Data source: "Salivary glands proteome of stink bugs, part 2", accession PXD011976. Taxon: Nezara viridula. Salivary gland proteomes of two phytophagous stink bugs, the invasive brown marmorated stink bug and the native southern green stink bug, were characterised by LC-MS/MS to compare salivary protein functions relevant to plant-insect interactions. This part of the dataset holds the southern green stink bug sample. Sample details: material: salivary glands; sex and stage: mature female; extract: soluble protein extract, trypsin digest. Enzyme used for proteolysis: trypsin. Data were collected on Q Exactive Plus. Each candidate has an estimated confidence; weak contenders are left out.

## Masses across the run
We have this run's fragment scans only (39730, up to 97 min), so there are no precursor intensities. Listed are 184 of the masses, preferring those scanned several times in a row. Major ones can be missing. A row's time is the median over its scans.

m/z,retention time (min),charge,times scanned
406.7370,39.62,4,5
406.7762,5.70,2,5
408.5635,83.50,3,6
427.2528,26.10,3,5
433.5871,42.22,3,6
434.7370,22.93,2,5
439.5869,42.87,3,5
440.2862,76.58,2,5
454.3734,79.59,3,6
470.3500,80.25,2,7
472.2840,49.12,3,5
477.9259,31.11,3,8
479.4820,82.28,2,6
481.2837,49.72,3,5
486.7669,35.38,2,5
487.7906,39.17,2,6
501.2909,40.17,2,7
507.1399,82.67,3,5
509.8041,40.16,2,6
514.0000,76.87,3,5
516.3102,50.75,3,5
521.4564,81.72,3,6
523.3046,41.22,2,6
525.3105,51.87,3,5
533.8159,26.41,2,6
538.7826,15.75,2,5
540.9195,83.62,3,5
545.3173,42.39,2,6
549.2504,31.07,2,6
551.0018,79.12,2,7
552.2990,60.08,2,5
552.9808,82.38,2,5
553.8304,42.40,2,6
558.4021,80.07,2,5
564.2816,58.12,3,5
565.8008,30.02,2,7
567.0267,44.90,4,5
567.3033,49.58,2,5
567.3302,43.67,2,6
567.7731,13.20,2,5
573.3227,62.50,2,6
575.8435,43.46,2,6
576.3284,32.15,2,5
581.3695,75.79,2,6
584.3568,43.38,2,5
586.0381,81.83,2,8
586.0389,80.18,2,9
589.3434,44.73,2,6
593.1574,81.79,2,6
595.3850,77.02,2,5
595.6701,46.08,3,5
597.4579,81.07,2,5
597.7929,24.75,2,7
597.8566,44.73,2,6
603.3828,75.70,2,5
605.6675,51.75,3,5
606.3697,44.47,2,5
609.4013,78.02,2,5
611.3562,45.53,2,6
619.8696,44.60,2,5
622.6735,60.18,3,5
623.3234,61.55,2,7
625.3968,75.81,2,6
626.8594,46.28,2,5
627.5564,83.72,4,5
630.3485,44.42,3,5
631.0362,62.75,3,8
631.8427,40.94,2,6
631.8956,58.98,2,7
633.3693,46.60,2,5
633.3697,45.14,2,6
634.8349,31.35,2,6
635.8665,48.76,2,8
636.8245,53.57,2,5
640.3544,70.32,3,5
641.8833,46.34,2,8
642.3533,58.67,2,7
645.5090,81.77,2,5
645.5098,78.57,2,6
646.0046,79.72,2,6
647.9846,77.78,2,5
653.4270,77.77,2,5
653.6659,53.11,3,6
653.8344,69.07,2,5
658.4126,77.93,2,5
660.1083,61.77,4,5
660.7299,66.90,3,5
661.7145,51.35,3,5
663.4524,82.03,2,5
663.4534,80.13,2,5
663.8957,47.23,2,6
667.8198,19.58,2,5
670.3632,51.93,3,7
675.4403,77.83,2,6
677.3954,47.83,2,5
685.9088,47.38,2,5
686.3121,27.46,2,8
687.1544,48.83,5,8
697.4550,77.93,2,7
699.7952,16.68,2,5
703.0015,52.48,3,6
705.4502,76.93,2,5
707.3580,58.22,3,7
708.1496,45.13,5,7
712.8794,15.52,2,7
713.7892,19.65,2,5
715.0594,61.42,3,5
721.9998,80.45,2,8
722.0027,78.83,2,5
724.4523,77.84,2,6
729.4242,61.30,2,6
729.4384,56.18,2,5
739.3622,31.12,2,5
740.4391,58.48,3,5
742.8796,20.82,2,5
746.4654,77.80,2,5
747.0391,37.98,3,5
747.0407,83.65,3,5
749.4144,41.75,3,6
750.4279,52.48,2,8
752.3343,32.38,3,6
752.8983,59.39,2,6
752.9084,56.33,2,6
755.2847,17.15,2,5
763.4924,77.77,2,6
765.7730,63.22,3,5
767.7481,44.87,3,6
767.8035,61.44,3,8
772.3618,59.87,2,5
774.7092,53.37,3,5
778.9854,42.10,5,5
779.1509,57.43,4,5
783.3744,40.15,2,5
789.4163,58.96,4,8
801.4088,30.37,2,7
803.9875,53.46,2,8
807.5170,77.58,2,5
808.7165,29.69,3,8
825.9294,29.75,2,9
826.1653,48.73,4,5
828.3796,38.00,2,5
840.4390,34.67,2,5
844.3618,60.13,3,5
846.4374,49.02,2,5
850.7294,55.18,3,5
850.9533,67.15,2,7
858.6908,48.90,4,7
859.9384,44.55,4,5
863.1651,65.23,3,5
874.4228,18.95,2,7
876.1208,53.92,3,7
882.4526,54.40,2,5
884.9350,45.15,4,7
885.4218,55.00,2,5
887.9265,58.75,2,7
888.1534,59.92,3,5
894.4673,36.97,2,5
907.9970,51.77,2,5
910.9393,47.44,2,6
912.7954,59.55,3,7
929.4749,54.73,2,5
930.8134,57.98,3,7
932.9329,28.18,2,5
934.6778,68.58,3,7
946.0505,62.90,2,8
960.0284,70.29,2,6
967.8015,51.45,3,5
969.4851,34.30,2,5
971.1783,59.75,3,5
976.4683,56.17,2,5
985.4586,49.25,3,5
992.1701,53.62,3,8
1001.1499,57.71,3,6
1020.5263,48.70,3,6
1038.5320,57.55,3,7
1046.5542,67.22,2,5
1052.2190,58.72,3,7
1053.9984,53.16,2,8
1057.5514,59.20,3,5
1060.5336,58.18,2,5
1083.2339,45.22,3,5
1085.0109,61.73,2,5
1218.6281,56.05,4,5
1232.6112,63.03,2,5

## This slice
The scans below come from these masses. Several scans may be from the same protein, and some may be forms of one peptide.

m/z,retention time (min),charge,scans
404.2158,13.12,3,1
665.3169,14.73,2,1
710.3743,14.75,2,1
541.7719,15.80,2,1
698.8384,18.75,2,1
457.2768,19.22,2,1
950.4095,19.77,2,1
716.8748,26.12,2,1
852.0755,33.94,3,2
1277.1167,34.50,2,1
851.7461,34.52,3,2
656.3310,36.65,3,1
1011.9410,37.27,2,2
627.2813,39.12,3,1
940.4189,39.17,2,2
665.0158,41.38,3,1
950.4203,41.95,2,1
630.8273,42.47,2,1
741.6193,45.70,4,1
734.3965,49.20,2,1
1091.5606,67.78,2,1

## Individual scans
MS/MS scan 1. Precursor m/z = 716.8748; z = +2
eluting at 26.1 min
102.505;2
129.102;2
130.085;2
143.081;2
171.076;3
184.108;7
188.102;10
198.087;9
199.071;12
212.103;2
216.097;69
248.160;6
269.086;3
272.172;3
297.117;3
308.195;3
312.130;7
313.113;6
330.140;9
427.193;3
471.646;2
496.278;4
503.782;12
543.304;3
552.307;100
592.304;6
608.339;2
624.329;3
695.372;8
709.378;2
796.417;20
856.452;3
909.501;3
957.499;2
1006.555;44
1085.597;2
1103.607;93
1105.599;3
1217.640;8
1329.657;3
Call: NTNPPITAQTFTK
Reliability: 99%
Interpreted peaks: 129.10 -> y1-H2O | 130.09 -> y1-NH3 | 184.11 -> int. NP-CO | 188.10 -> a2 | 198.09 -> b2-H2O | 199.07 -> b2-NH3 | 212.10 -> int. NP | 216.10 -> b2 | 248.16 -> y2 | 308.20 -> int. PPI | 312.13 -> b3-H2O | 313.11 -> b3-NH3 | 330.14 -> b3 | 427.19 -> b4 | 496.28 -> y4 | 503.78 -> y9²⁺ | 543.30 -> y10-H2O²⁺ | 552.31 -> y10²⁺ | 608.34 -> int. PPITAQ | 624.33 -> y5 | 695.37 -> y6 | 796.42 -> y7 | 909.50 -> y8 | 1006.56 -> y9 | 1085.60 -> y10-H2O | 1103.61 -> y10 | 1217.64 -> y11

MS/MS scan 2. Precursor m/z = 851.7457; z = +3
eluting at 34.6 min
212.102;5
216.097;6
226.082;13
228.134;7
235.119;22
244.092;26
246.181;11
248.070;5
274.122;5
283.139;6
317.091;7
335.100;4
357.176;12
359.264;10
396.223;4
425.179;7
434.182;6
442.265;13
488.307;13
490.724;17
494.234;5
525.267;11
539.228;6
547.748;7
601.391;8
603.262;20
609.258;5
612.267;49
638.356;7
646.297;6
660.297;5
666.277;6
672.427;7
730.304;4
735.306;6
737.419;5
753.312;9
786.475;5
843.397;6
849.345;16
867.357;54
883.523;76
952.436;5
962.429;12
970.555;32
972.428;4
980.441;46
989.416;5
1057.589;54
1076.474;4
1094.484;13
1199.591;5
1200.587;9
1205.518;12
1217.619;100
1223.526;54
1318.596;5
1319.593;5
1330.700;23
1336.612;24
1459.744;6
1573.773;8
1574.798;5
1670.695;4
Call: HPSATDGSNINEIC[Carbamidomethyl]SSPNALEIVK
Reliability: 99%
Interpreted peaks: 212.10 -> int. PN | 216.10 -> int. NE-CO | 226.08 -> int. NE-H2O | 228.13 -> int. NI | 235.12 -> b2 | 244.09 -> int. NE | 246.18 -> y2 | 248.07 -> int. C[Carbamidomethyl]S | 274.12 -> int. IC[Carbamidomethyl] | 283.14 -> int. PNA | 317.09 -> int. C[Carbamidomethyl]SS-H2O | 335.10 -> int. C[Carbamidomethyl]SS | 357.18 -> int. INE | 359.26 -> y3 | 396.22 -> int. PNAL | 425.18 -> b9-H2O²⁺ | 434.18 -> b9²⁺ | 442.27 -> y8²⁺ | 488.31 -> y4 | 490.72 -> b10²⁺ | 494.23 -> b5 | 525.27 -> int. PNALE | 539.23 -> b11-NH3²⁺ | 547.75 -> b11²⁺ | 601.39 -> y5 | 603.26 -> b12-H2O²⁺ | 609.26 -> b6 | 612.27 -> b12²⁺ | 660.30 -> b13-NH3²⁺ | 666.28 -> b7 | 672.43 -> y6 | 735.31 -> b8-H2O | 753.31 -> b8 | 786.48 -> y7 | 849.35 -> b9-H2O | 867.36 -> b9 | 883.52 -> y8 | 962.43 -> b10-H2O | 970.56 -> y9 | 980.44 -> b10 | 1057.59 -> y10 | 1076.47 -> b11-H2O | 1094.48 -> b11 | 1200.59 -> y11-NH3 | 1205.52 -> b12-H2O | 1217.62 -> y11 | 1223.53 -> b12 | 1318.60 -> b13-H2O | 1319.59 -> b13-NH3 | 1330.70 -> y12 | 1336.61 -> b13 | 1459.74 -> y13 | 1573.77 -> y14 | 1670.70 -> b16

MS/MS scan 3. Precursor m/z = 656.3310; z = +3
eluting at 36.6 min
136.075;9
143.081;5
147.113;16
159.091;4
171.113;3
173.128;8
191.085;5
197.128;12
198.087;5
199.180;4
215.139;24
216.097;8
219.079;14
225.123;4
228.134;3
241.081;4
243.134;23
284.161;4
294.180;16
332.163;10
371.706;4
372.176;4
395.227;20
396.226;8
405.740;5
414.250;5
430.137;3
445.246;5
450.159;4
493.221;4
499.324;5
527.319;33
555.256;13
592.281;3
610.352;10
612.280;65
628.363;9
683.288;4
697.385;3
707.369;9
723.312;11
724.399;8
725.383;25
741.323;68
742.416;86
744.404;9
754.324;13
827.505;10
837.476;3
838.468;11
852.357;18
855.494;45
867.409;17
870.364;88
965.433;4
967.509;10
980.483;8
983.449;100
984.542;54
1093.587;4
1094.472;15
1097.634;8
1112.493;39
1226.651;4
Call: KLDGITNIELEEGC[Carbamidomethyl]TFK
Reliability: 99%
Interpreted peaks: 147.11 -> y1 | 171.11 -> int. GI | 197.13 -> int. IT-H2O | 198.09 -> int. TN-H2O | 215.14 -> int. IT | 216.10 -> int. TN | 225.12 -> int. IE-H2O | 228.13 -> int. NI | 243.13 -> int. IE | 294.18 -> y2 | 371.71 -> b7²⁺ | 372.18 -> int. ELE | 395.23 -> y3 | 396.23 -> b4-H2O | 499.32 -> a5 | 527.32 -> b5 | 555.26 -> y4 | 610.35 -> b6-H2O | 612.28 -> y5 | 628.36 -> b6 | 723.31 -> y6-H2O | 724.40 -> b7-H2O | 725.38 -> b7-NH3 | 741.32 -> y6 | 742.42 -> b7 | 837.48 -> b8-H2O | 838.47 -> b8-NH3 | 852.36 -> y7-H2O | 855.49 -> b8 | 870.36 -> y7 | 965.43 -> y8-H2O | 967.51 -> b9-NH3 | 983.45 -> y8 | 984.54 -> b9 | 1094.47 -> y9-H2O | 1097.63 -> b10 | 1112.49 -> y9 | 1226.65 -> b11

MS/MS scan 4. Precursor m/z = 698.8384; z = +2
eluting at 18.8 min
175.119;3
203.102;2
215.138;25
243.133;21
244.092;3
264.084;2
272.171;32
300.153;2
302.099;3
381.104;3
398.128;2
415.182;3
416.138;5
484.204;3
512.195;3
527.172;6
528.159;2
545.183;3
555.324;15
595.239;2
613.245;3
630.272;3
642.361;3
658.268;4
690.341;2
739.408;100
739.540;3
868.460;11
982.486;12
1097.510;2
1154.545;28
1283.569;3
Call: IEGDNEPSPSVPR
Reliability: 99%
Interpreted peaks: 175.12 -> y1 | 215.14 -> a2 | 243.13 -> b2 | 244.09 -> int. NE | 272.17 -> y2 | 300.15 -> b3 | 302.10 -> int. EGD | 415.18 -> b4 | 416.14 -> int. EGDN | 512.20 -> b5-NH3 | 555.32 -> y5 | 630.27 -> a6 | 642.36 -> y6 | 658.27 -> b6 | 739.41 -> y7 | 868.46 -> y8 | 982.49 -> y9 | 1097.51 -> y10 | 1154.55 -> y11 | 1283.57 -> y12

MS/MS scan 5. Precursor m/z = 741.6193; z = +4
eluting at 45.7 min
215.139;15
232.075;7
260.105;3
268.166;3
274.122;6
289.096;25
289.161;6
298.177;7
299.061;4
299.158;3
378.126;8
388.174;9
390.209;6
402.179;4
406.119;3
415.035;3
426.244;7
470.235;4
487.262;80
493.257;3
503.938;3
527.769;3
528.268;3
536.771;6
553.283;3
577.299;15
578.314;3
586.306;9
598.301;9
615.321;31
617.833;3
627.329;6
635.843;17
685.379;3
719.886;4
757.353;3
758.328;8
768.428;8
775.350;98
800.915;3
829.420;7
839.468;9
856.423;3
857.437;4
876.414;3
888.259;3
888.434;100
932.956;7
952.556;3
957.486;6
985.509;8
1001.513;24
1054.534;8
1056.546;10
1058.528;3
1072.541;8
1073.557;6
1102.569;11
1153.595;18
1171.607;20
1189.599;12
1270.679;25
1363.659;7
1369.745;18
Call: unknown

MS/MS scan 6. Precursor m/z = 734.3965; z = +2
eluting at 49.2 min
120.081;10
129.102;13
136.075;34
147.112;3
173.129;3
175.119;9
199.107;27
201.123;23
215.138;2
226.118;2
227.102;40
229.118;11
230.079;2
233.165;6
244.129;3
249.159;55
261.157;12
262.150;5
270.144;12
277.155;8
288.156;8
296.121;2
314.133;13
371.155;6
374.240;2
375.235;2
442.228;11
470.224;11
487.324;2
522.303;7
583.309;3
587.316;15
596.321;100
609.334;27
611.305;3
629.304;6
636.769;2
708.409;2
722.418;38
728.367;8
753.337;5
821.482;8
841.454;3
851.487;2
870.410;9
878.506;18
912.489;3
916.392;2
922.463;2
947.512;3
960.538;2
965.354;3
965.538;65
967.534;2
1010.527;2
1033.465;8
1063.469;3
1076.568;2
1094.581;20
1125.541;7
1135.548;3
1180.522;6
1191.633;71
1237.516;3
Call: YIPESGVLSFISR
Reliability: 99%
Interpreted peaks: 120.08 -> imm. F | 136.08 -> imm. Y | 173.13 -> int. LS-CO | 175.12 -> y1 | 199.11 -> int. PE-CO | 201.12 -> int. LS | 226.12 -> int. SGV-H2O | 227.10 -> int. PE | 233.17 -> int. FI-CO | 244.13 -> int. SGV | 249.16 -> a2 | 261.16 -> int. FI | 262.15 -> y2 | 277.16 -> b2 | 296.12 -> int. PES-H2O | 314.13 -> int. PES | 371.16 -> int. PESG | 375.24 -> y3 | 470.22 -> int. PESGV | 522.30 -> y4 | 583.31 -> int. PESGVL | 587.32 -> y11-H2O²⁺ | 596.32 -> y11²⁺ | 609.33 -> y5 | 722.42 -> y6 | 821.48 -> y7 | 878.51 -> y8 | 965.54 -> y9 | 1076.57 -> y10-H2O | 1094.58 -> y10 | 1191.63 -> y11
Further peaks fit a co-eluting peptide: DGSGNIDSSELNTALVSFGYR/3 at m/z 734.68, with 629.30 -> y5 | 728.37 -> y6 | 841.45 -> y7 | 912.49 -> y8

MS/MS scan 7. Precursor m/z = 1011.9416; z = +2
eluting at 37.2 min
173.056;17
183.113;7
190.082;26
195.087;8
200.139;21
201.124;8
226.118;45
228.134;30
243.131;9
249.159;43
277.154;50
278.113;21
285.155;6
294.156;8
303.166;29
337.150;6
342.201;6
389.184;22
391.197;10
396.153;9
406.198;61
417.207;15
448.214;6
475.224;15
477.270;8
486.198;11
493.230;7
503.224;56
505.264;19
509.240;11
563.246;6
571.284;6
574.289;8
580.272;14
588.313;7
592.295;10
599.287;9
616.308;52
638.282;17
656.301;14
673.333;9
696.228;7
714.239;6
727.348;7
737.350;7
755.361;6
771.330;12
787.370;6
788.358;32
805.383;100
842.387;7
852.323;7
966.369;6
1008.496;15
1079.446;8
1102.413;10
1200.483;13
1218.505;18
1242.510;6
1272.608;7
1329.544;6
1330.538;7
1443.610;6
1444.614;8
Call: YLEVSYSC[Carbamidomethyl]SEPQYNLGN
Reliability: 99%
Interpreted peaks: 173.06 -> y2-NH3 | 190.08 -> y2 | 200.14 -> int. NL-CO | 226.12 -> int. PQ | 228.13 -> int. NL | 243.13 -> int. LE | 249.16 -> a2 | 277.15 -> b2 | 278.11 -> int. YN | 285.16 -> y3-H2O | 303.17 -> y3 | 342.20 -> int. LEV | 389.18 -> int. PQY | 391.20 -> int. YNL | 406.20 -> b3 | 417.21 -> y4 | 477.27 -> a4 | 503.22 -> int. PQYN | 505.26 -> b4 | 563.25 -> y5-NH3 | 574.29 -> b5-H2O | 580.27 -> y5 | 592.30 -> b5 | 616.31 -> int. PQYNL | 673.33 -> int. PQYNLG | 737.35 -> b6-H2O | 755.36 -> b6 | 788.36 -> y7-NH3 | 805.38 -> y7 | 842.39 -> b7 | 1200.48 -> b10-H2O | 1218.51 -> b10 | 1443.61 -> b12 | 1444.61 -> b12+i

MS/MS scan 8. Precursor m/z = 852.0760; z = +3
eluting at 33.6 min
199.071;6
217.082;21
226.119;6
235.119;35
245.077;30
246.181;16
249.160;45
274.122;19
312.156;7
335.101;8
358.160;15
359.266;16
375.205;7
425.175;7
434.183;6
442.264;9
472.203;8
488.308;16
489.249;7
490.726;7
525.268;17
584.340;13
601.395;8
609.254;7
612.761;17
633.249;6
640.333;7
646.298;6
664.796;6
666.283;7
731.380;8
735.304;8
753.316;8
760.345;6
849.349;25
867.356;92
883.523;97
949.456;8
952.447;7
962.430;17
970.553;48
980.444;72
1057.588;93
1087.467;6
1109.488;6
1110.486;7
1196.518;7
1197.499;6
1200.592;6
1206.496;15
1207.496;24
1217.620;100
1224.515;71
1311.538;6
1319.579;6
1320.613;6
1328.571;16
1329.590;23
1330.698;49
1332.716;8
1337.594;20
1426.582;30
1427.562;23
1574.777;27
Against scan 2, this peptide measures about 0.99 Da heavier. The peaks in common include that scan's y4, y5, y8, y8²⁺, y9, y10, y11 and y12. Shifted by that mass, divided by the ion's charge: that scan's b12 to 1224.52, b12²⁺ to 612.76, b13 to 1337.59, y14 to 1574.78.
Call: HPSATDGSNIN[Deamidated]EIC[Carbamidomethyl]SSPNALEIVK
Reliability: 85%
Competing matches: none of these 15%
Interpreted peaks: 199.07 -> int. TD-H2O | 217.08 -> int. TD | 235.12 -> b2 | 245.08 -> int. N[Deamidated]E | 246.18 -> y2 | 274.12 -> int. IC[Carbamidomethyl] | 335.10 -> int. C[Carbamidomethyl]SS | 358.16 -> int. IN[Deamidated]E | 359.27 -> y3 | 425.18 -> b9-H2O²⁺ | 434.18 -> b9²⁺ | 442.26 -> y8²⁺ | 472.20 -> int. NIN[Deamidated]E | 488.31 -> y4 | 490.73 -> b10²⁺ | 525.27 -> int. PNALE | 601.40 -> y5 | 612.76 -> b12²⁺ | 666.28 -> b7 | 735.30 -> b8-H2O | 753.32 -> b8 | 849.35 -> b9-H2O | 867.36 -> b9 | 883.52 -> y8 | 952.45 -> a10 | 962.43 -> b10-H2O | 970.55 -> y9 | 980.44 -> b10 | 1057.59 -> y10 | 1196.52 -> a12 | 1200.59 -> y11-NH3 | 1206.50 -> b12-H2O | 1207.50 -> b12-NH3 | 1217.62 -> y11 | 1224.52 -> b12 | 1319.58 -> b13-H2O | 1330.70 -> y12 | 1337.59 -> b13 | 1574.78 -> y14

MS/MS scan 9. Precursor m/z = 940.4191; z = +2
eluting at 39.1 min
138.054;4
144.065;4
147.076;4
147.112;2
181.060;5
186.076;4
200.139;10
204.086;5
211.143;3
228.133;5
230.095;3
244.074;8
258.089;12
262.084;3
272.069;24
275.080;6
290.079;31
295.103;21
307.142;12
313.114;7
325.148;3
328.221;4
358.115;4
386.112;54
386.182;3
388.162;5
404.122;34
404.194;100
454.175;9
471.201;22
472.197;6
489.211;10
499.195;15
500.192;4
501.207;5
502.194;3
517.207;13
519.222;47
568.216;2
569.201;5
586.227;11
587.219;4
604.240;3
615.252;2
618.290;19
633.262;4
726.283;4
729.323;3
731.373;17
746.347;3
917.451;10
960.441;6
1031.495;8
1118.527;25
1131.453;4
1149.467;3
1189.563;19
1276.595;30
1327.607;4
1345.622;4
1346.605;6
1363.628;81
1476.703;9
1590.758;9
Call: EC[Carbamidomethyl]NISSASNWLVDPC[Carbamidomethyl]K
Reliability: 99%
Interpreted peaks: 147.11 -> y1 | 200.14 -> int. NI-CO | 228.13 -> int. NI | 230.10 -> int. PC[Carbamidomethyl]-CO | 258.09 -> int. PC[Carbamidomethyl] | 262.08 -> a2 | 272.07 -> b2-H2O | 275.08 -> int. C[Carbamidomethyl]N | 290.08 -> b2 | 307.14 -> y2 | 386.11 -> b3-H2O | 386.18 -> y3-H2O | 388.16 -> int. C[Carbamidomethyl]NI | 404.12 -> b3 | 404.19 -> y3 | 489.21 -> a4 | 499.20 -> b4-H2O | 501.21 -> y4-H2O | 502.19 -> y4-NH3 | 517.21 -> b4 | 519.22 -> y4 | 586.23 -> b5-H2O | 604.24 -> b5 | 618.29 -> y5 | 731.37 -> y6 | 917.45 -> y7 | 1031.50 -> y8 | 1118.53 -> y9 | 1131.45 -> b10-H2O | 1149.47 -> b10 | 1189.56 -> y10 | 1276.60 -> y11 | 1345.62 -> y12-H2O | 1346.61 -> y12-NH3 | 1363.63 -> y12 | 1476.70 -> y13 | 1590.76 -> y14

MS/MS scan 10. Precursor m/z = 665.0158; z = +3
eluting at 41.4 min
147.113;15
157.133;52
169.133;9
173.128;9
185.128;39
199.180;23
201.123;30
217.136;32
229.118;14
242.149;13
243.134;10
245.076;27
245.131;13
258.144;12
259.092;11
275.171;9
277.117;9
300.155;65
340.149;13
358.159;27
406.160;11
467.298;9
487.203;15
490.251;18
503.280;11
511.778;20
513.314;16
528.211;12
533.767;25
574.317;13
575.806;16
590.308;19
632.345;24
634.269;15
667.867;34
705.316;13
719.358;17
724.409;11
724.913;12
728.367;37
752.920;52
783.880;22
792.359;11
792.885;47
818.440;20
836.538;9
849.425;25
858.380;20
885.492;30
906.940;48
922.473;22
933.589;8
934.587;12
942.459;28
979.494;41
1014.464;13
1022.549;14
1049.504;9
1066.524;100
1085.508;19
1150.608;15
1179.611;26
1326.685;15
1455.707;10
Call: EDLMGLAIGAHGVNIQQAR
Reliability: 99%
Interpreted peaks: 242.15 -> int. GLA | 245.08 -> b2 | 340.15 -> b3-H2O | 358.16 -> b3 | 511.78 -> y9²⁺ | 528.21 -> b5-H2O | 575.81 -> y11²⁺ | 632.35 -> y12²⁺ | 667.87 -> y13²⁺ | 724.41 -> y14²⁺ | 724.91 -> y14²⁺+i | 752.92 -> y15²⁺ | 818.44 -> y16²⁺ | 885.49 -> y8 | 1022.55 -> y9 | 1150.61 -> y11

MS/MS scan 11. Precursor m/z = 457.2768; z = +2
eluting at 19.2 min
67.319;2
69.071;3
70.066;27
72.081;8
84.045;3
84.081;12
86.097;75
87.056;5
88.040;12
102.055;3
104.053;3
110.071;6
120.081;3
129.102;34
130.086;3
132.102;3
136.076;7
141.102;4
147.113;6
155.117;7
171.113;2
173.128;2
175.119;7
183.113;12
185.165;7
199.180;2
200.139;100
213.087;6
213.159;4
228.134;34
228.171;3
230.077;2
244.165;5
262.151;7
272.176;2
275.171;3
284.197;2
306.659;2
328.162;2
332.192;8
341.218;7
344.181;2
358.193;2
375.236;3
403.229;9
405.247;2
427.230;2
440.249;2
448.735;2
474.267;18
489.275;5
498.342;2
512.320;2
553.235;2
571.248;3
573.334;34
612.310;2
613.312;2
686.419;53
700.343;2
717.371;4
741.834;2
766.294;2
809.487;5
Call: AGVIGGSKPK
Reliability: 40%
Competing matches: none of these 60%
Interpreted peaks: 70.07 -> imm. P | 72.08 -> imm. V | 84.08 -> imm. K-NH3 | 86.10 -> imm. L/I | 129.10 -> y1-H2O | 130.09 -> y1-NH3 | 147.11 -> y1 | 171.11 -> int. IG | 185.17 -> int. VI-CO | 200.14 -> a3 | 213.16 -> int. VI | 228.13 -> b3 | 244.17 -> y2 | 341.22 -> b4 | 573.33 -> y6 | 686.42 -> y7

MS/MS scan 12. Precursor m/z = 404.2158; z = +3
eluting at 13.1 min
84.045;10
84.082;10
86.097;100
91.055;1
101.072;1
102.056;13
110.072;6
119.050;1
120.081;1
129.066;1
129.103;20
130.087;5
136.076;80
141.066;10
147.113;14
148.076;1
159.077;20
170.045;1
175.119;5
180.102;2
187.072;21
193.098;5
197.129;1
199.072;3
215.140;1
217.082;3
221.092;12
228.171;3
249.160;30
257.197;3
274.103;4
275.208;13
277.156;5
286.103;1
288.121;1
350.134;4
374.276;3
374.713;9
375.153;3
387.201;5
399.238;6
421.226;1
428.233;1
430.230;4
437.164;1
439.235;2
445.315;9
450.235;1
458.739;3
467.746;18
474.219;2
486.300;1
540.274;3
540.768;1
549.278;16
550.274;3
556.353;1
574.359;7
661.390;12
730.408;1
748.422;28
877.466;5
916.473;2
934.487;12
Call: IYGESSEAVKK
Reliability: 99%
Interpreted peaks: 84.05 -> imm. E-H2O | 84.08 -> imm. K-NH3 | 86.10 -> imm. L/I | 102.06 -> imm. E | 129.10 -> y1-H2O | 130.09 -> y1-NH3 | 136.08 -> imm. Y | 147.11 -> y1 | 159.08 -> int. GE-CO | 187.07 -> int. GE | 193.10 -> int. YG-CO | 199.07 -> int. ES-H2O | 217.08 -> int. ES | 221.09 -> int. YG | 228.17 -> int. VK | 249.16 -> a2 | 257.20 -> y2-H2O | 274.10 -> int. GES | 275.21 -> y2 | 277.16 -> b2 | 288.12 -> int. SEA | 350.13 -> int. YGE | 374.28 -> y3 | 374.71 -> y7²⁺ | 375.15 -> int. SSEA | 430.23 -> y8-H2O²⁺ | 437.16 -> int. YGES | 439.24 -> y8²⁺ | 445.32 -> y4 | 458.74 -> y9-H2O²⁺ | 467.75 -> y9²⁺ | 540.27 -> y10-H2O²⁺ | 540.77 -> y10-NH3²⁺ | 549.28 -> y10²⁺ | 556.35 -> y5-H2O | 574.36 -> y5 | 661.39 -> y6 | 730.41 -> y7-H2O | 748.42 -> y7 | 877.47 -> y8 | 916.47 -> y9-H2O | 934.49 -> y9

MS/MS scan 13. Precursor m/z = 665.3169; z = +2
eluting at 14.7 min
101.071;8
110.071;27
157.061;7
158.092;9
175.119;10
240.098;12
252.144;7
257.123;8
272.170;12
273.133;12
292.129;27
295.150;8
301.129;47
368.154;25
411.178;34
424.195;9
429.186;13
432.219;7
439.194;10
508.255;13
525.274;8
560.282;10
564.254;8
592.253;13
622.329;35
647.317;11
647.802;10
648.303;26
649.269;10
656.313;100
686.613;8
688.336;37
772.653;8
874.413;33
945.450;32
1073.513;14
Call: QQQAWQQQER
Reliability: 99%
Interpreted peaks: 101.07 -> a1 | 158.09 -> y1-NH3 | 175.12 -> y1 | 240.10 -> b2-NH3 | 257.12 -> b2 | 368.15 -> b3-NH3 | 432.22 -> y3 | 439.19 -> b4-NH3 | 560.28 -> y4 | 656.31 -> p-H2O²⁺ | 688.34 -> y5 | 874.41 -> y6 | 945.45 -> y7 | 1073.51 -> y8

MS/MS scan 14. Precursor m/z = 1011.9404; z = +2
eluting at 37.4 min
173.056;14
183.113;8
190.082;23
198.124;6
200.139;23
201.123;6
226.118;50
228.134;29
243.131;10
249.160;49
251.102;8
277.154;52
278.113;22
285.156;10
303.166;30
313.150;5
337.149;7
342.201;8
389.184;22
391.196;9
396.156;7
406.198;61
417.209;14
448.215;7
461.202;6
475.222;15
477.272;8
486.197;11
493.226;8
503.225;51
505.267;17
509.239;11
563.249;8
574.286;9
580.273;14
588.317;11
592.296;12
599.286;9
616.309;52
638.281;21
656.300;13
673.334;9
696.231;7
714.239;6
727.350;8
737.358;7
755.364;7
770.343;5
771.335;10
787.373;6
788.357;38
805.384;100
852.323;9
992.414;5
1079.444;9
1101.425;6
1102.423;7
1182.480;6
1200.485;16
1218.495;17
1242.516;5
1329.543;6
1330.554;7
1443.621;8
The same precursor as scan 7 and at about the same time. Recurring here: that scan's b6, b10, b12, y2, y3, y4, y5 and y7.
Call: YLEVSYSC[Carbamidomethyl]SEPQYNLGN
Reliability: 99%
Interpreted peaks: 173.06 -> y2-NH3 | 190.08 -> y2 | 198.12 -> int. PQ-CO | 200.14 -> int. NL-CO | 226.12 -> int. PQ | 228.13 -> int. NL | 243.13 -> int. LE | 249.16 -> a2 | 251.10 -> int. SY | 277.15 -> b2 | 278.11 -> int. YN | 285.16 -> y3-H2O | 303.17 -> y3 | 342.20 -> int. LEV | 389.18 -> int. PQY | 391.20 -> int. YNL | 406.20 -> b3 | 417.21 -> y4 | 448.22 -> int. YNLG | 477.27 -> a4 | 503.23 -> int. PQYN | 505.27 -> b4 | 563.25 -> y5-NH3 | 574.29 -> b5-H2O | 580.27 -> y5 | 592.30 -> b5 | 616.31 -> int. PQYNL | 673.33 -> int. PQYNLG | 737.36 -> b6-H2O | 755.36 -> b6 | 788.36 -> y7-NH3 | 805.38 -> y7 | 1200.49 -> b10-H2O | 1218.50 -> b10 | 1443.62 -> b12

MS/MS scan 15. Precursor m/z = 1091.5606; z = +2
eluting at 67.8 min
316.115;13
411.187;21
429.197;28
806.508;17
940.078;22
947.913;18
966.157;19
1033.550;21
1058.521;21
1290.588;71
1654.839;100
Call: EEGLVPFMFVGTLESITNAK
Reliability: 60%
Competing matches: none of these 40%
Interpreted peaks: 316.12 -> b3 | 411.19 -> b4-H2O | 429.20 -> b4 | 1033.55 -> y10 | 1654.84 -> y15

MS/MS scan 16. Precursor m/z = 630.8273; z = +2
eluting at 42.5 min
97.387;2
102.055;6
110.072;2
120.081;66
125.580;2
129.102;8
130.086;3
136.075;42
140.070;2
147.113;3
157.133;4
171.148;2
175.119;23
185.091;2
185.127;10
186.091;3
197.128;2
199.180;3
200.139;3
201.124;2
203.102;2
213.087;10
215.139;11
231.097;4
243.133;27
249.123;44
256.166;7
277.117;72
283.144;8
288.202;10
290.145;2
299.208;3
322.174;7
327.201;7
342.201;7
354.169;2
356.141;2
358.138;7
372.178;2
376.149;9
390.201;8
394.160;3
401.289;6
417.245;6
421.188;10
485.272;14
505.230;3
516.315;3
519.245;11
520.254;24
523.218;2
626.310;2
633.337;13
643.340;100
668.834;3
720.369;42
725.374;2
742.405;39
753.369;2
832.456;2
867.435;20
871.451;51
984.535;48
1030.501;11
Call: FEIEVPEELR
Reliability: 99%
Interpreted peaks: 102.06 -> imm. E | 120.08 -> imm. F | 175.12 -> y1 | 197.13 -> int. VP | 215.14 -> int. EI-CO | 243.13 -> int. EI | 249.12 -> a2 | 277.12 -> b2 | 288.20 -> y2 | 322.17 -> y5²⁺ | 342.20 -> int. IEV | 372.18 -> int. EIE | 390.20 -> b3 | 417.25 -> y3 | 519.25 -> b4 | 626.31 -> y5-NH3 | 643.34 -> y5 | 742.41 -> y6 | 871.45 -> y7 | 984.54 -> y8
Further peaks fit a co-eluting peptide: ETYFSIVMDR/2 at m/z 630.80, with 231.10 -> b2 | 290.15 -> y2 | 394.16 -> b3 | 421.19 -> y3 | 520.25 -> y4 | 633.34 -> y5 | 720.37 -> y6 | 867.44 -> y7 | 1030.50 -> y8

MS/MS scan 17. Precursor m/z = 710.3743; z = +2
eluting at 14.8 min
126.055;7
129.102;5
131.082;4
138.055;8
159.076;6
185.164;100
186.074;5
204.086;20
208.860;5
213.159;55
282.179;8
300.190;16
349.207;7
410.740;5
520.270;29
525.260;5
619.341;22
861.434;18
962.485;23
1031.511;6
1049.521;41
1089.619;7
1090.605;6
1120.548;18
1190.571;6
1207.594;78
Call: LVSASTNQVGNTTK
Reliability: 99%
Interpreted peaks: 129.10 -> y1-H2O | 131.08 -> int. SA-CO | 159.08 -> int. SA | 185.16 -> a2 | 213.16 -> b2 | 282.18 -> b3-H2O | 300.19 -> b3 | 349.21 -> y3 | 520.27 -> y5 | 525.26 -> y10²⁺ | 619.34 -> y6 | 861.43 -> y8 | 962.49 -> y9 | 1031.51 -> y10-H2O | 1049.52 -> y10 | 1120.55 -> y11 | 1190.57 -> y12-NH3 | 1207.59 -> y12

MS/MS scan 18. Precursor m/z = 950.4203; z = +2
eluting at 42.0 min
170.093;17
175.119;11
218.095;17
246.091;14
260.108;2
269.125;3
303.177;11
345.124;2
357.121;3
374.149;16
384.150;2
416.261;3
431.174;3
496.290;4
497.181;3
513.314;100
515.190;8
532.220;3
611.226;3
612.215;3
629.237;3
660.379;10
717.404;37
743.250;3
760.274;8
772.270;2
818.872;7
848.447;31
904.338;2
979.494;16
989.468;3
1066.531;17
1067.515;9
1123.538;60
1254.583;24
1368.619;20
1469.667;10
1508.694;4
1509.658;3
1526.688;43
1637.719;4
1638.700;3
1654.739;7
Call: NMQGTNMGSMMGFPIQR
Reliability: 99%
Interpreted peaks: 175.12 -> y1 | 218.10 -> a2 | 246.09 -> b2 | 260.11 -> int. MQ | 303.18 -> y2 | 357.12 -> b3-NH3 | 374.15 -> b3 | 416.26 -> y3 | 431.17 -> b4 | 496.29 -> y4-NH3 | 513.31 -> y4 | 515.19 -> b5-NH3 | 532.22 -> b5 | 629.24 -> b6-NH3 | 660.38 -> y5 | 717.40 -> y6 | 760.27 -> b7-NH3 | 818.87 -> y15-H2O²⁺ | 848.45 -> y7 | 904.34 -> b9-NH3 | 979.49 -> y8 | 1123.54 -> y10 | 1254.58 -> y11 | 1368.62 -> y12 | 1469.67 -> y13 | 1508.69 -> y14-H2O | 1509.66 -> y14-NH3 | 1526.69 -> y14 | 1637.72 -> y15-NH3 | 1654.74 -> y15

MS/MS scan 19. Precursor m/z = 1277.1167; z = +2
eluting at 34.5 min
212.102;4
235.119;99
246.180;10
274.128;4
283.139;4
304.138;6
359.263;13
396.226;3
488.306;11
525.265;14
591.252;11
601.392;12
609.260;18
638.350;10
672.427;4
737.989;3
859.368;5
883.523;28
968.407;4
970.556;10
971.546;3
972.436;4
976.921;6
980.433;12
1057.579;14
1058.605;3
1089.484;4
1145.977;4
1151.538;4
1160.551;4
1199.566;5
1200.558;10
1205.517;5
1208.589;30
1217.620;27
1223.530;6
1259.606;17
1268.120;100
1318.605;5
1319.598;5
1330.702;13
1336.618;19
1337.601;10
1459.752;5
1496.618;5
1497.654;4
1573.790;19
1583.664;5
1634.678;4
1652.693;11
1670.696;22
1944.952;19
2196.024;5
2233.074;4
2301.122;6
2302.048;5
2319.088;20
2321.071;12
Same neutral mass as scan 2, at another charge and at about the same time. Shared peaks include that scan's y6, y8, y9, y10, y11, y12, y13 and y14.
Call: HPSATDGSNINEIC[Carbamidomethyl]SSPNALEIVK
Reliability: 99%
Interpreted peaks: 212.10 -> int. PN | 235.12 -> b2 | 246.18 -> y2 | 283.14 -> int. PNA | 304.14 -> b3-H2O | 359.26 -> y3 | 396.23 -> int. PNAL | 488.31 -> y4 | 525.27 -> int. PNALE | 591.25 -> b6-H2O | 601.39 -> y5 | 609.26 -> b6 | 638.35 -> int. PNALEI | 672.43 -> y6 | 883.52 -> y8 | 968.41 -> b19-NH3²⁺ | 970.56 -> y9 | 976.92 -> b19²⁺ | 980.43 -> b10 | 1057.58 -> y10 | 1089.48 -> b21-NH3²⁺ | 1151.54 -> y22-NH3²⁺ | 1199.57 -> y23-H2O²⁺ | 1205.52 -> b12-H2O | 1208.59 -> y23²⁺ | 1217.62 -> y11 | 1223.53 -> b12 | 1268.12 -> p-H2O²⁺ | 1318.61 -> b13-H2O | 1319.60 -> b13-NH3 | 1330.70 -> y12 | 1336.62 -> b13 | 1459.75 -> y13 | 1496.62 -> b14 | 1573.79 -> y14 | 1583.66 -> b15 | 1652.69 -> b16-H2O | 1670.70 -> b16 | 1944.95 -> y18 | 2301.12 -> y22-H2O | 2302.05 -> y22-NH3 | 2319.09 -> y22

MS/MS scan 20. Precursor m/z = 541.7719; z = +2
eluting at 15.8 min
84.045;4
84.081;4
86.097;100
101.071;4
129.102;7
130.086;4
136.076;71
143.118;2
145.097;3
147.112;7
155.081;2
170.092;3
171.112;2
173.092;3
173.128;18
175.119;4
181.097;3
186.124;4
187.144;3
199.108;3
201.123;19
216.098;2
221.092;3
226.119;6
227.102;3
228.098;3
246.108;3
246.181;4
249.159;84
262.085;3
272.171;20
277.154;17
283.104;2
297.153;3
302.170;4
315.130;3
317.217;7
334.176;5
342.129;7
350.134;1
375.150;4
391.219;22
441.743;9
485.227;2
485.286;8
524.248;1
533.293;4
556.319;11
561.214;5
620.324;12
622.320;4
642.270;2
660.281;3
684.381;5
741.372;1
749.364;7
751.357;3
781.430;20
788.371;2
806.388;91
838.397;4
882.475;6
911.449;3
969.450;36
Compared with scan 12, the neutral mass is about 128.10 Da lighter. Shared peaks include that scan's b2 and y1. Moved by the same mass: scan 12's y3 to 246.18 (y2 here), y4 to 317.22 (y3 here), y6 to 533.29 (y5 here), y7 to 620.32 (y6 here), y8 to 749.36 (y7 here).
Call: IYGESSEAVK
Reliability: 99%
Interpreted peaks: 84.05 -> imm. E-H2O | 84.08 -> imm. K-NH3 | 86.10 -> imm. L/I | 129.10 -> y1-H2O | 130.09 -> y1-NH3 | 136.08 -> imm. Y | 143.12 -> int. AV-CO | 147.11 -> y1 | 171.11 -> int. AV | 221.09 -> int. YG | 246.18 -> y2 | 249.16 -> a2 | 277.15 -> b2 | 317.22 -> y3 | 334.18 -> b3 | 350.13 -> int. YGE | 375.15 -> int. SSEA | 485.23 -> y9²⁺ | 533.29 -> y5 | 620.32 -> y6 | 749.36 -> y7 | 788.37 -> y8-H2O | 806.39 -> y8 | 969.45 -> y9
Further peaks fit a co-eluting peptide: TVTPQAPVNR/2 at m/z 541.80, with 175.12 -> y1 | 201.12 -> b2 | 302.17 -> b3 | 485.29 -> y4 | 556.32 -> y5 | 684.38 -> y6 | 781.43 -> y7 | 882.48 -> y8

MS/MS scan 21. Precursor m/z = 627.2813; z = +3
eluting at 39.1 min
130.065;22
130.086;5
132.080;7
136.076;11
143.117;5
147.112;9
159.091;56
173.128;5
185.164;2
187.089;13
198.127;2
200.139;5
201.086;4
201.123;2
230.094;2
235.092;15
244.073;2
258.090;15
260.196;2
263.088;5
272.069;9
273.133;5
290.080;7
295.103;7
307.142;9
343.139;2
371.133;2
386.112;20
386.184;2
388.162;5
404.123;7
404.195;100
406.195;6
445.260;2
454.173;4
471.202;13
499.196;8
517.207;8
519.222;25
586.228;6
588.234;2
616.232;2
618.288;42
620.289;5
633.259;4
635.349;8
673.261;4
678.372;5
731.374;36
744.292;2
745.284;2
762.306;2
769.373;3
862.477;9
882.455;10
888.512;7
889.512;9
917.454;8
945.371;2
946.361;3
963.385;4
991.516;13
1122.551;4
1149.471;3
The same neutral mass as scan 9, in a different charge state and at about the same time. Shared peaks include scan 9's b10, y1, y2, y3, y4, y5, y6 and y7.
Call: EC[Carbamidomethyl]NISSASNWLVDPC[Carbamidomethyl]K
Reliability: 99%
Interpreted peaks: 130.09 -> y1-NH3 | 147.11 -> y1 | 159.09 -> imm. W | 173.13 -> int. IS-CO | 201.12 -> int. IS | 230.09 -> int. PC[Carbamidomethyl]-CO | 258.09 -> int. PC[Carbamidomethyl] | 272.07 -> b2-H2O | 290.08 -> b2 | 307.14 -> y2 | 386.11 -> b3-H2O | 386.18 -> y3-H2O | 388.16 -> int. C[Carbamidomethyl]NI | 404.12 -> b3 | 404.20 -> y3 | 499.20 -> b4-H2O | 517.21 -> b4 | 519.22 -> y4 | 586.23 -> b5-H2O | 618.29 -> y5 | 673.26 -> b6-H2O | 731.37 -> y6 | 744.29 -> b7-H2O | 745.28 -> b7-NH3 | 762.31 -> b7 | 917.45 -> y7 | 945.37 -> b9-H2O | 946.36 -> b9-NH3 | 963.39 -> b9 | 1149.47 -> b10

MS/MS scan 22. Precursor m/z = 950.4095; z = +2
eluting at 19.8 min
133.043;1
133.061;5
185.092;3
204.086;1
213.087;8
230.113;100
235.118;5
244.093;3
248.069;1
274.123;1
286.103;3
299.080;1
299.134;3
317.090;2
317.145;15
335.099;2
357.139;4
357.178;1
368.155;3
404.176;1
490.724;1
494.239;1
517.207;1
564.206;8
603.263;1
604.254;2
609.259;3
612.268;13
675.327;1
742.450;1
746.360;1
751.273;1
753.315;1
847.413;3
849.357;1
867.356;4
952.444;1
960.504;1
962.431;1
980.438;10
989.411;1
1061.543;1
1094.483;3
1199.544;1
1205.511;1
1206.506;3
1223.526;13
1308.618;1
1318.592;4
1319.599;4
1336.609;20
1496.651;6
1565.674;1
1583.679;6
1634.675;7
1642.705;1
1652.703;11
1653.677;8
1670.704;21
Against scan 2, the neutral mass is about 653.41 Da lighter. Recurring here: that scan's b9, b10, b10²⁺, b11, b12, b12²⁺, b13 and b16. Shifted by that mass: that scan's y7 to 133.06 (y1 here), y8 to 230.11 (y2 here), y9 to 317.15 (y3 here), y10 to 404.18 (y4 here), y11 to 564.21 (y5 here).
Call: HPSATDGSNINEIC[Carbamidomethyl]SSPN
Reliability: 99%
Interpreted peaks: 133.04 -> imm. C(cam) | 133.06 -> y1 | 185.09 -> int. PS | 213.09 -> y2-NH3 | 230.11 -> y2 | 235.12 -> b2 | 244.09 -> int. NE | 248.07 -> int. C[Carbamidomethyl]S | 274.12 -> int. IC[Carbamidomethyl] | 299.13 -> y3-H2O | 317.09 -> int. C[Carbamidomethyl]SS-H2O | 317.15 -> y3 | 335.10 -> int. C[Carbamidomethyl]SS | 357.18 -> int. INE | 404.18 -> y4 | 490.72 -> b10²⁺ | 494.24 -> b5 | 517.21 -> int. NEIC[Carbamidomethyl] | 564.21 -> y5 | 603.26 -> b12-H2O²⁺ | 609.26 -> b6 | 612.27 -> b12²⁺ | 753.32 -> b8 | 849.36 -> b9-H2O | 867.36 -> b9 | 952.44 -> a10 | 962.43 -> b10-H2O | 980.44 -> b10 | 1094.48 -> b11 | 1205.51 -> b12-H2O | 1206.51 -> b12-NH3 | 1223.53 -> b12 | 1308.62 -> a13 | 1318.59 -> b13-H2O | 1319.60 -> b13-H2O+i | 1336.61 -> b13 | 1496.65 -> b14 | 1565.67 -> b15-H2O | 1583.68 -> b15 | 1642.71 -> a16 | 1652.70 -> b16-H2O | 1653.68 -> b16-NH3 | 1670.70 -> b16

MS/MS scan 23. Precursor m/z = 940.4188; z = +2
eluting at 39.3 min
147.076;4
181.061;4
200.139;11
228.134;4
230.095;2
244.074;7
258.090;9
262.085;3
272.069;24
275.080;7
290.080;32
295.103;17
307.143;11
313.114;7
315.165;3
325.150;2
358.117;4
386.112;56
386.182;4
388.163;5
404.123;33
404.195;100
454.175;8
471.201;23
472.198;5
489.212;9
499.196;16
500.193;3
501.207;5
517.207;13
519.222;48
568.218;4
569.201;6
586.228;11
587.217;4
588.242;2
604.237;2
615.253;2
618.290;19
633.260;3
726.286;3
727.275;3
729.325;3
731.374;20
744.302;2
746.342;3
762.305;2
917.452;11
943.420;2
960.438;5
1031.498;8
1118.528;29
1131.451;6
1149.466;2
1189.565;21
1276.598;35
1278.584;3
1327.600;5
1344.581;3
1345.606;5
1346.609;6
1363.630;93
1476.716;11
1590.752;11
Same precursor as scan 9 and at about the same time. The peaks in common include that scan's y7, y8, y9, y10, y11, y12, y13 and y14.
Call: EC[Carbamidomethyl]NISSASNWLVDPC[Carbamidomethyl]K
Reliability: 99%
Interpreted peaks: 200.14 -> int. NI-CO | 228.13 -> int. NI | 230.10 -> int. PC[Carbamidomethyl]-CO | 258.09 -> int. PC[Carbamidomethyl] | 262.09 -> a2 | 272.07 -> b2-H2O | 275.08 -> int. C[Carbamidomethyl]N | 290.08 -> b2 | 307.14 -> y2 | 315.17 -> int. NIS | 386.11 -> b3-H2O | 386.18 -> y3-H2O | 388.16 -> int. C[Carbamidomethyl]NI | 404.12 -> b3 | 404.20 -> y3 | 489.21 -> a4 | 499.20 -> b4-H2O | 501.21 -> y4-H2O | 517.21 -> b4 | 519.22 -> y4 | 586.23 -> b5-H2O | 587.22 -> b5-NH3 | 604.24 -> b5 | 618.29 -> y5 | 731.37 -> y6 | 744.30 -> b7-H2O | 762.31 -> b7 | 917.45 -> y7 | 1031.50 -> y8 | 1118.53 -> y9 | 1131.45 -> b10-H2O | 1149.47 -> b10 | 1189.57 -> y10 | 1276.60 -> y11 | 1344.58 -> b12-NH3 | 1345.61 -> y12-H2O | 1346.61 -> y12-NH3 | 1363.63 -> y12 | 1476.72 -> y13 | 1590.75 -> y14

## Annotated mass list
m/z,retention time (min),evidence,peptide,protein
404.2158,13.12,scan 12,IYGESSEAVKK,Agenet-like domain-containing protein (A0A9P0HP43)
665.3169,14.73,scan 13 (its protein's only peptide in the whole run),QQQAWQQQER,Uncharacterized protein (A0A9P0HQ81) (rests on one peptide)
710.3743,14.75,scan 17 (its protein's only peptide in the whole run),LVSASTNQVGNTTK,Host cell factor Kelch-repeats domain-containing protein (A0A9P0E5M9) (rests on one peptide)
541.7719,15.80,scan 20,IYGESSEAVK,Agenet-like domain-containing protein (A0A9P0HP43)
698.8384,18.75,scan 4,IEGDNEPSPSVPR,Agenet-like domain-containing protein (A0A9P0HP43)
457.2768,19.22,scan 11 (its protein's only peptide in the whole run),AGVIGGSKPK (only a guess),"Paired domain-containing protein (A0A9P0MT93), if the peptide is right (rests on one peptide)"
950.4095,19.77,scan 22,HPSATDGSNINEIC[Carbamidomethyl]SSPN,SUEL-type lectin domain-containing protein (A0A9P0E5X3)
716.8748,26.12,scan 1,NTNPPITAQTFTK,Agenet-like domain-containing protein (A0A9P0HP43)
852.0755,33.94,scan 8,HPSATDGSNIN[Deamidated]EIC[Carbamidomethyl]SSPNALEIVK,SUEL-type lectin domain-containing protein (A0A9P0E5X3)
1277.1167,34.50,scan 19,HPSATDGSNINEIC[Carbamidomethyl]SSPNALEIVK,SUEL-type lectin domain-containing protein (A0A9P0E5X3)
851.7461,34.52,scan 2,HPSATDGSNINEIC[Carbamidomethyl]SSPNALEIVK,SUEL-type lectin domain-containing protein (A0A9P0E5X3)
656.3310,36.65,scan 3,KLDGITNIELEEGC[Carbamidomethyl]TFK,Agenet-like domain-containing protein (A0A9P0HP43)
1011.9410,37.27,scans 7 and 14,YLEVSYSC[Carbamidomethyl]SEPQYNLGN,SUEL-type lectin domain-containing protein (A0A9P0E5X3)
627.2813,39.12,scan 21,EC[Carbamidomethyl]NISSASNWLVDPC[Carbamidomethyl]K,SUEL-type lectin domain-containing protein (A0A9P0E5X3)
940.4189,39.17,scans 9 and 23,EC[Carbamidomethyl]NISSASNWLVDPC[Carbamidomethyl]K,SUEL-type lectin domain-containing protein (A0A9P0E5X3)
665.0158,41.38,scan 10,EDLMGLAIGAHGVNIQQAR,Agenet-like domain-containing protein (A0A9P0HP43)
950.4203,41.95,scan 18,NMQGTNMGSMMGFPIQR,Agenet-like domain-containing protein (A0A9P0HP43)
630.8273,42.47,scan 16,FEIEVPEELR,Agenet-like domain-containing protein (A0A9P0HP43)
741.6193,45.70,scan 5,unlabelled,-
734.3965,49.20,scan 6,YIPESGVLSFISR,Agenet-like domain-containing protein (A0A9P0HP43)
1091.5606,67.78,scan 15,EEGLVPFMFVGTLESITNAK (uncertain),"Agenet-like domain-containing protein (A0A9P0HP43), if the peptide is right"

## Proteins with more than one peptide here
- Scans 1, 3, 4, 6, 10, 12, 16, 18 and 20: 9 peptides of Agenet-like domain-containing protein (NEZAVI_LOCUS13491, A0A9P0HP43). These scans cover residues 114-136, 164-176, 231-277, 321-333 and 389-405 of its 560 residues. Scan 15 may belong here too.
- Scans 2, 7, 8, 9, 14, 19, 21, 22 and 23: 4 peptides of SUEL-type lectin domain-containing protein (NEZAVI_LOCUS4998, A0A9P0E5X3). These scans cover residues 66-89, 97-112 and 117-133 of its 133 residues.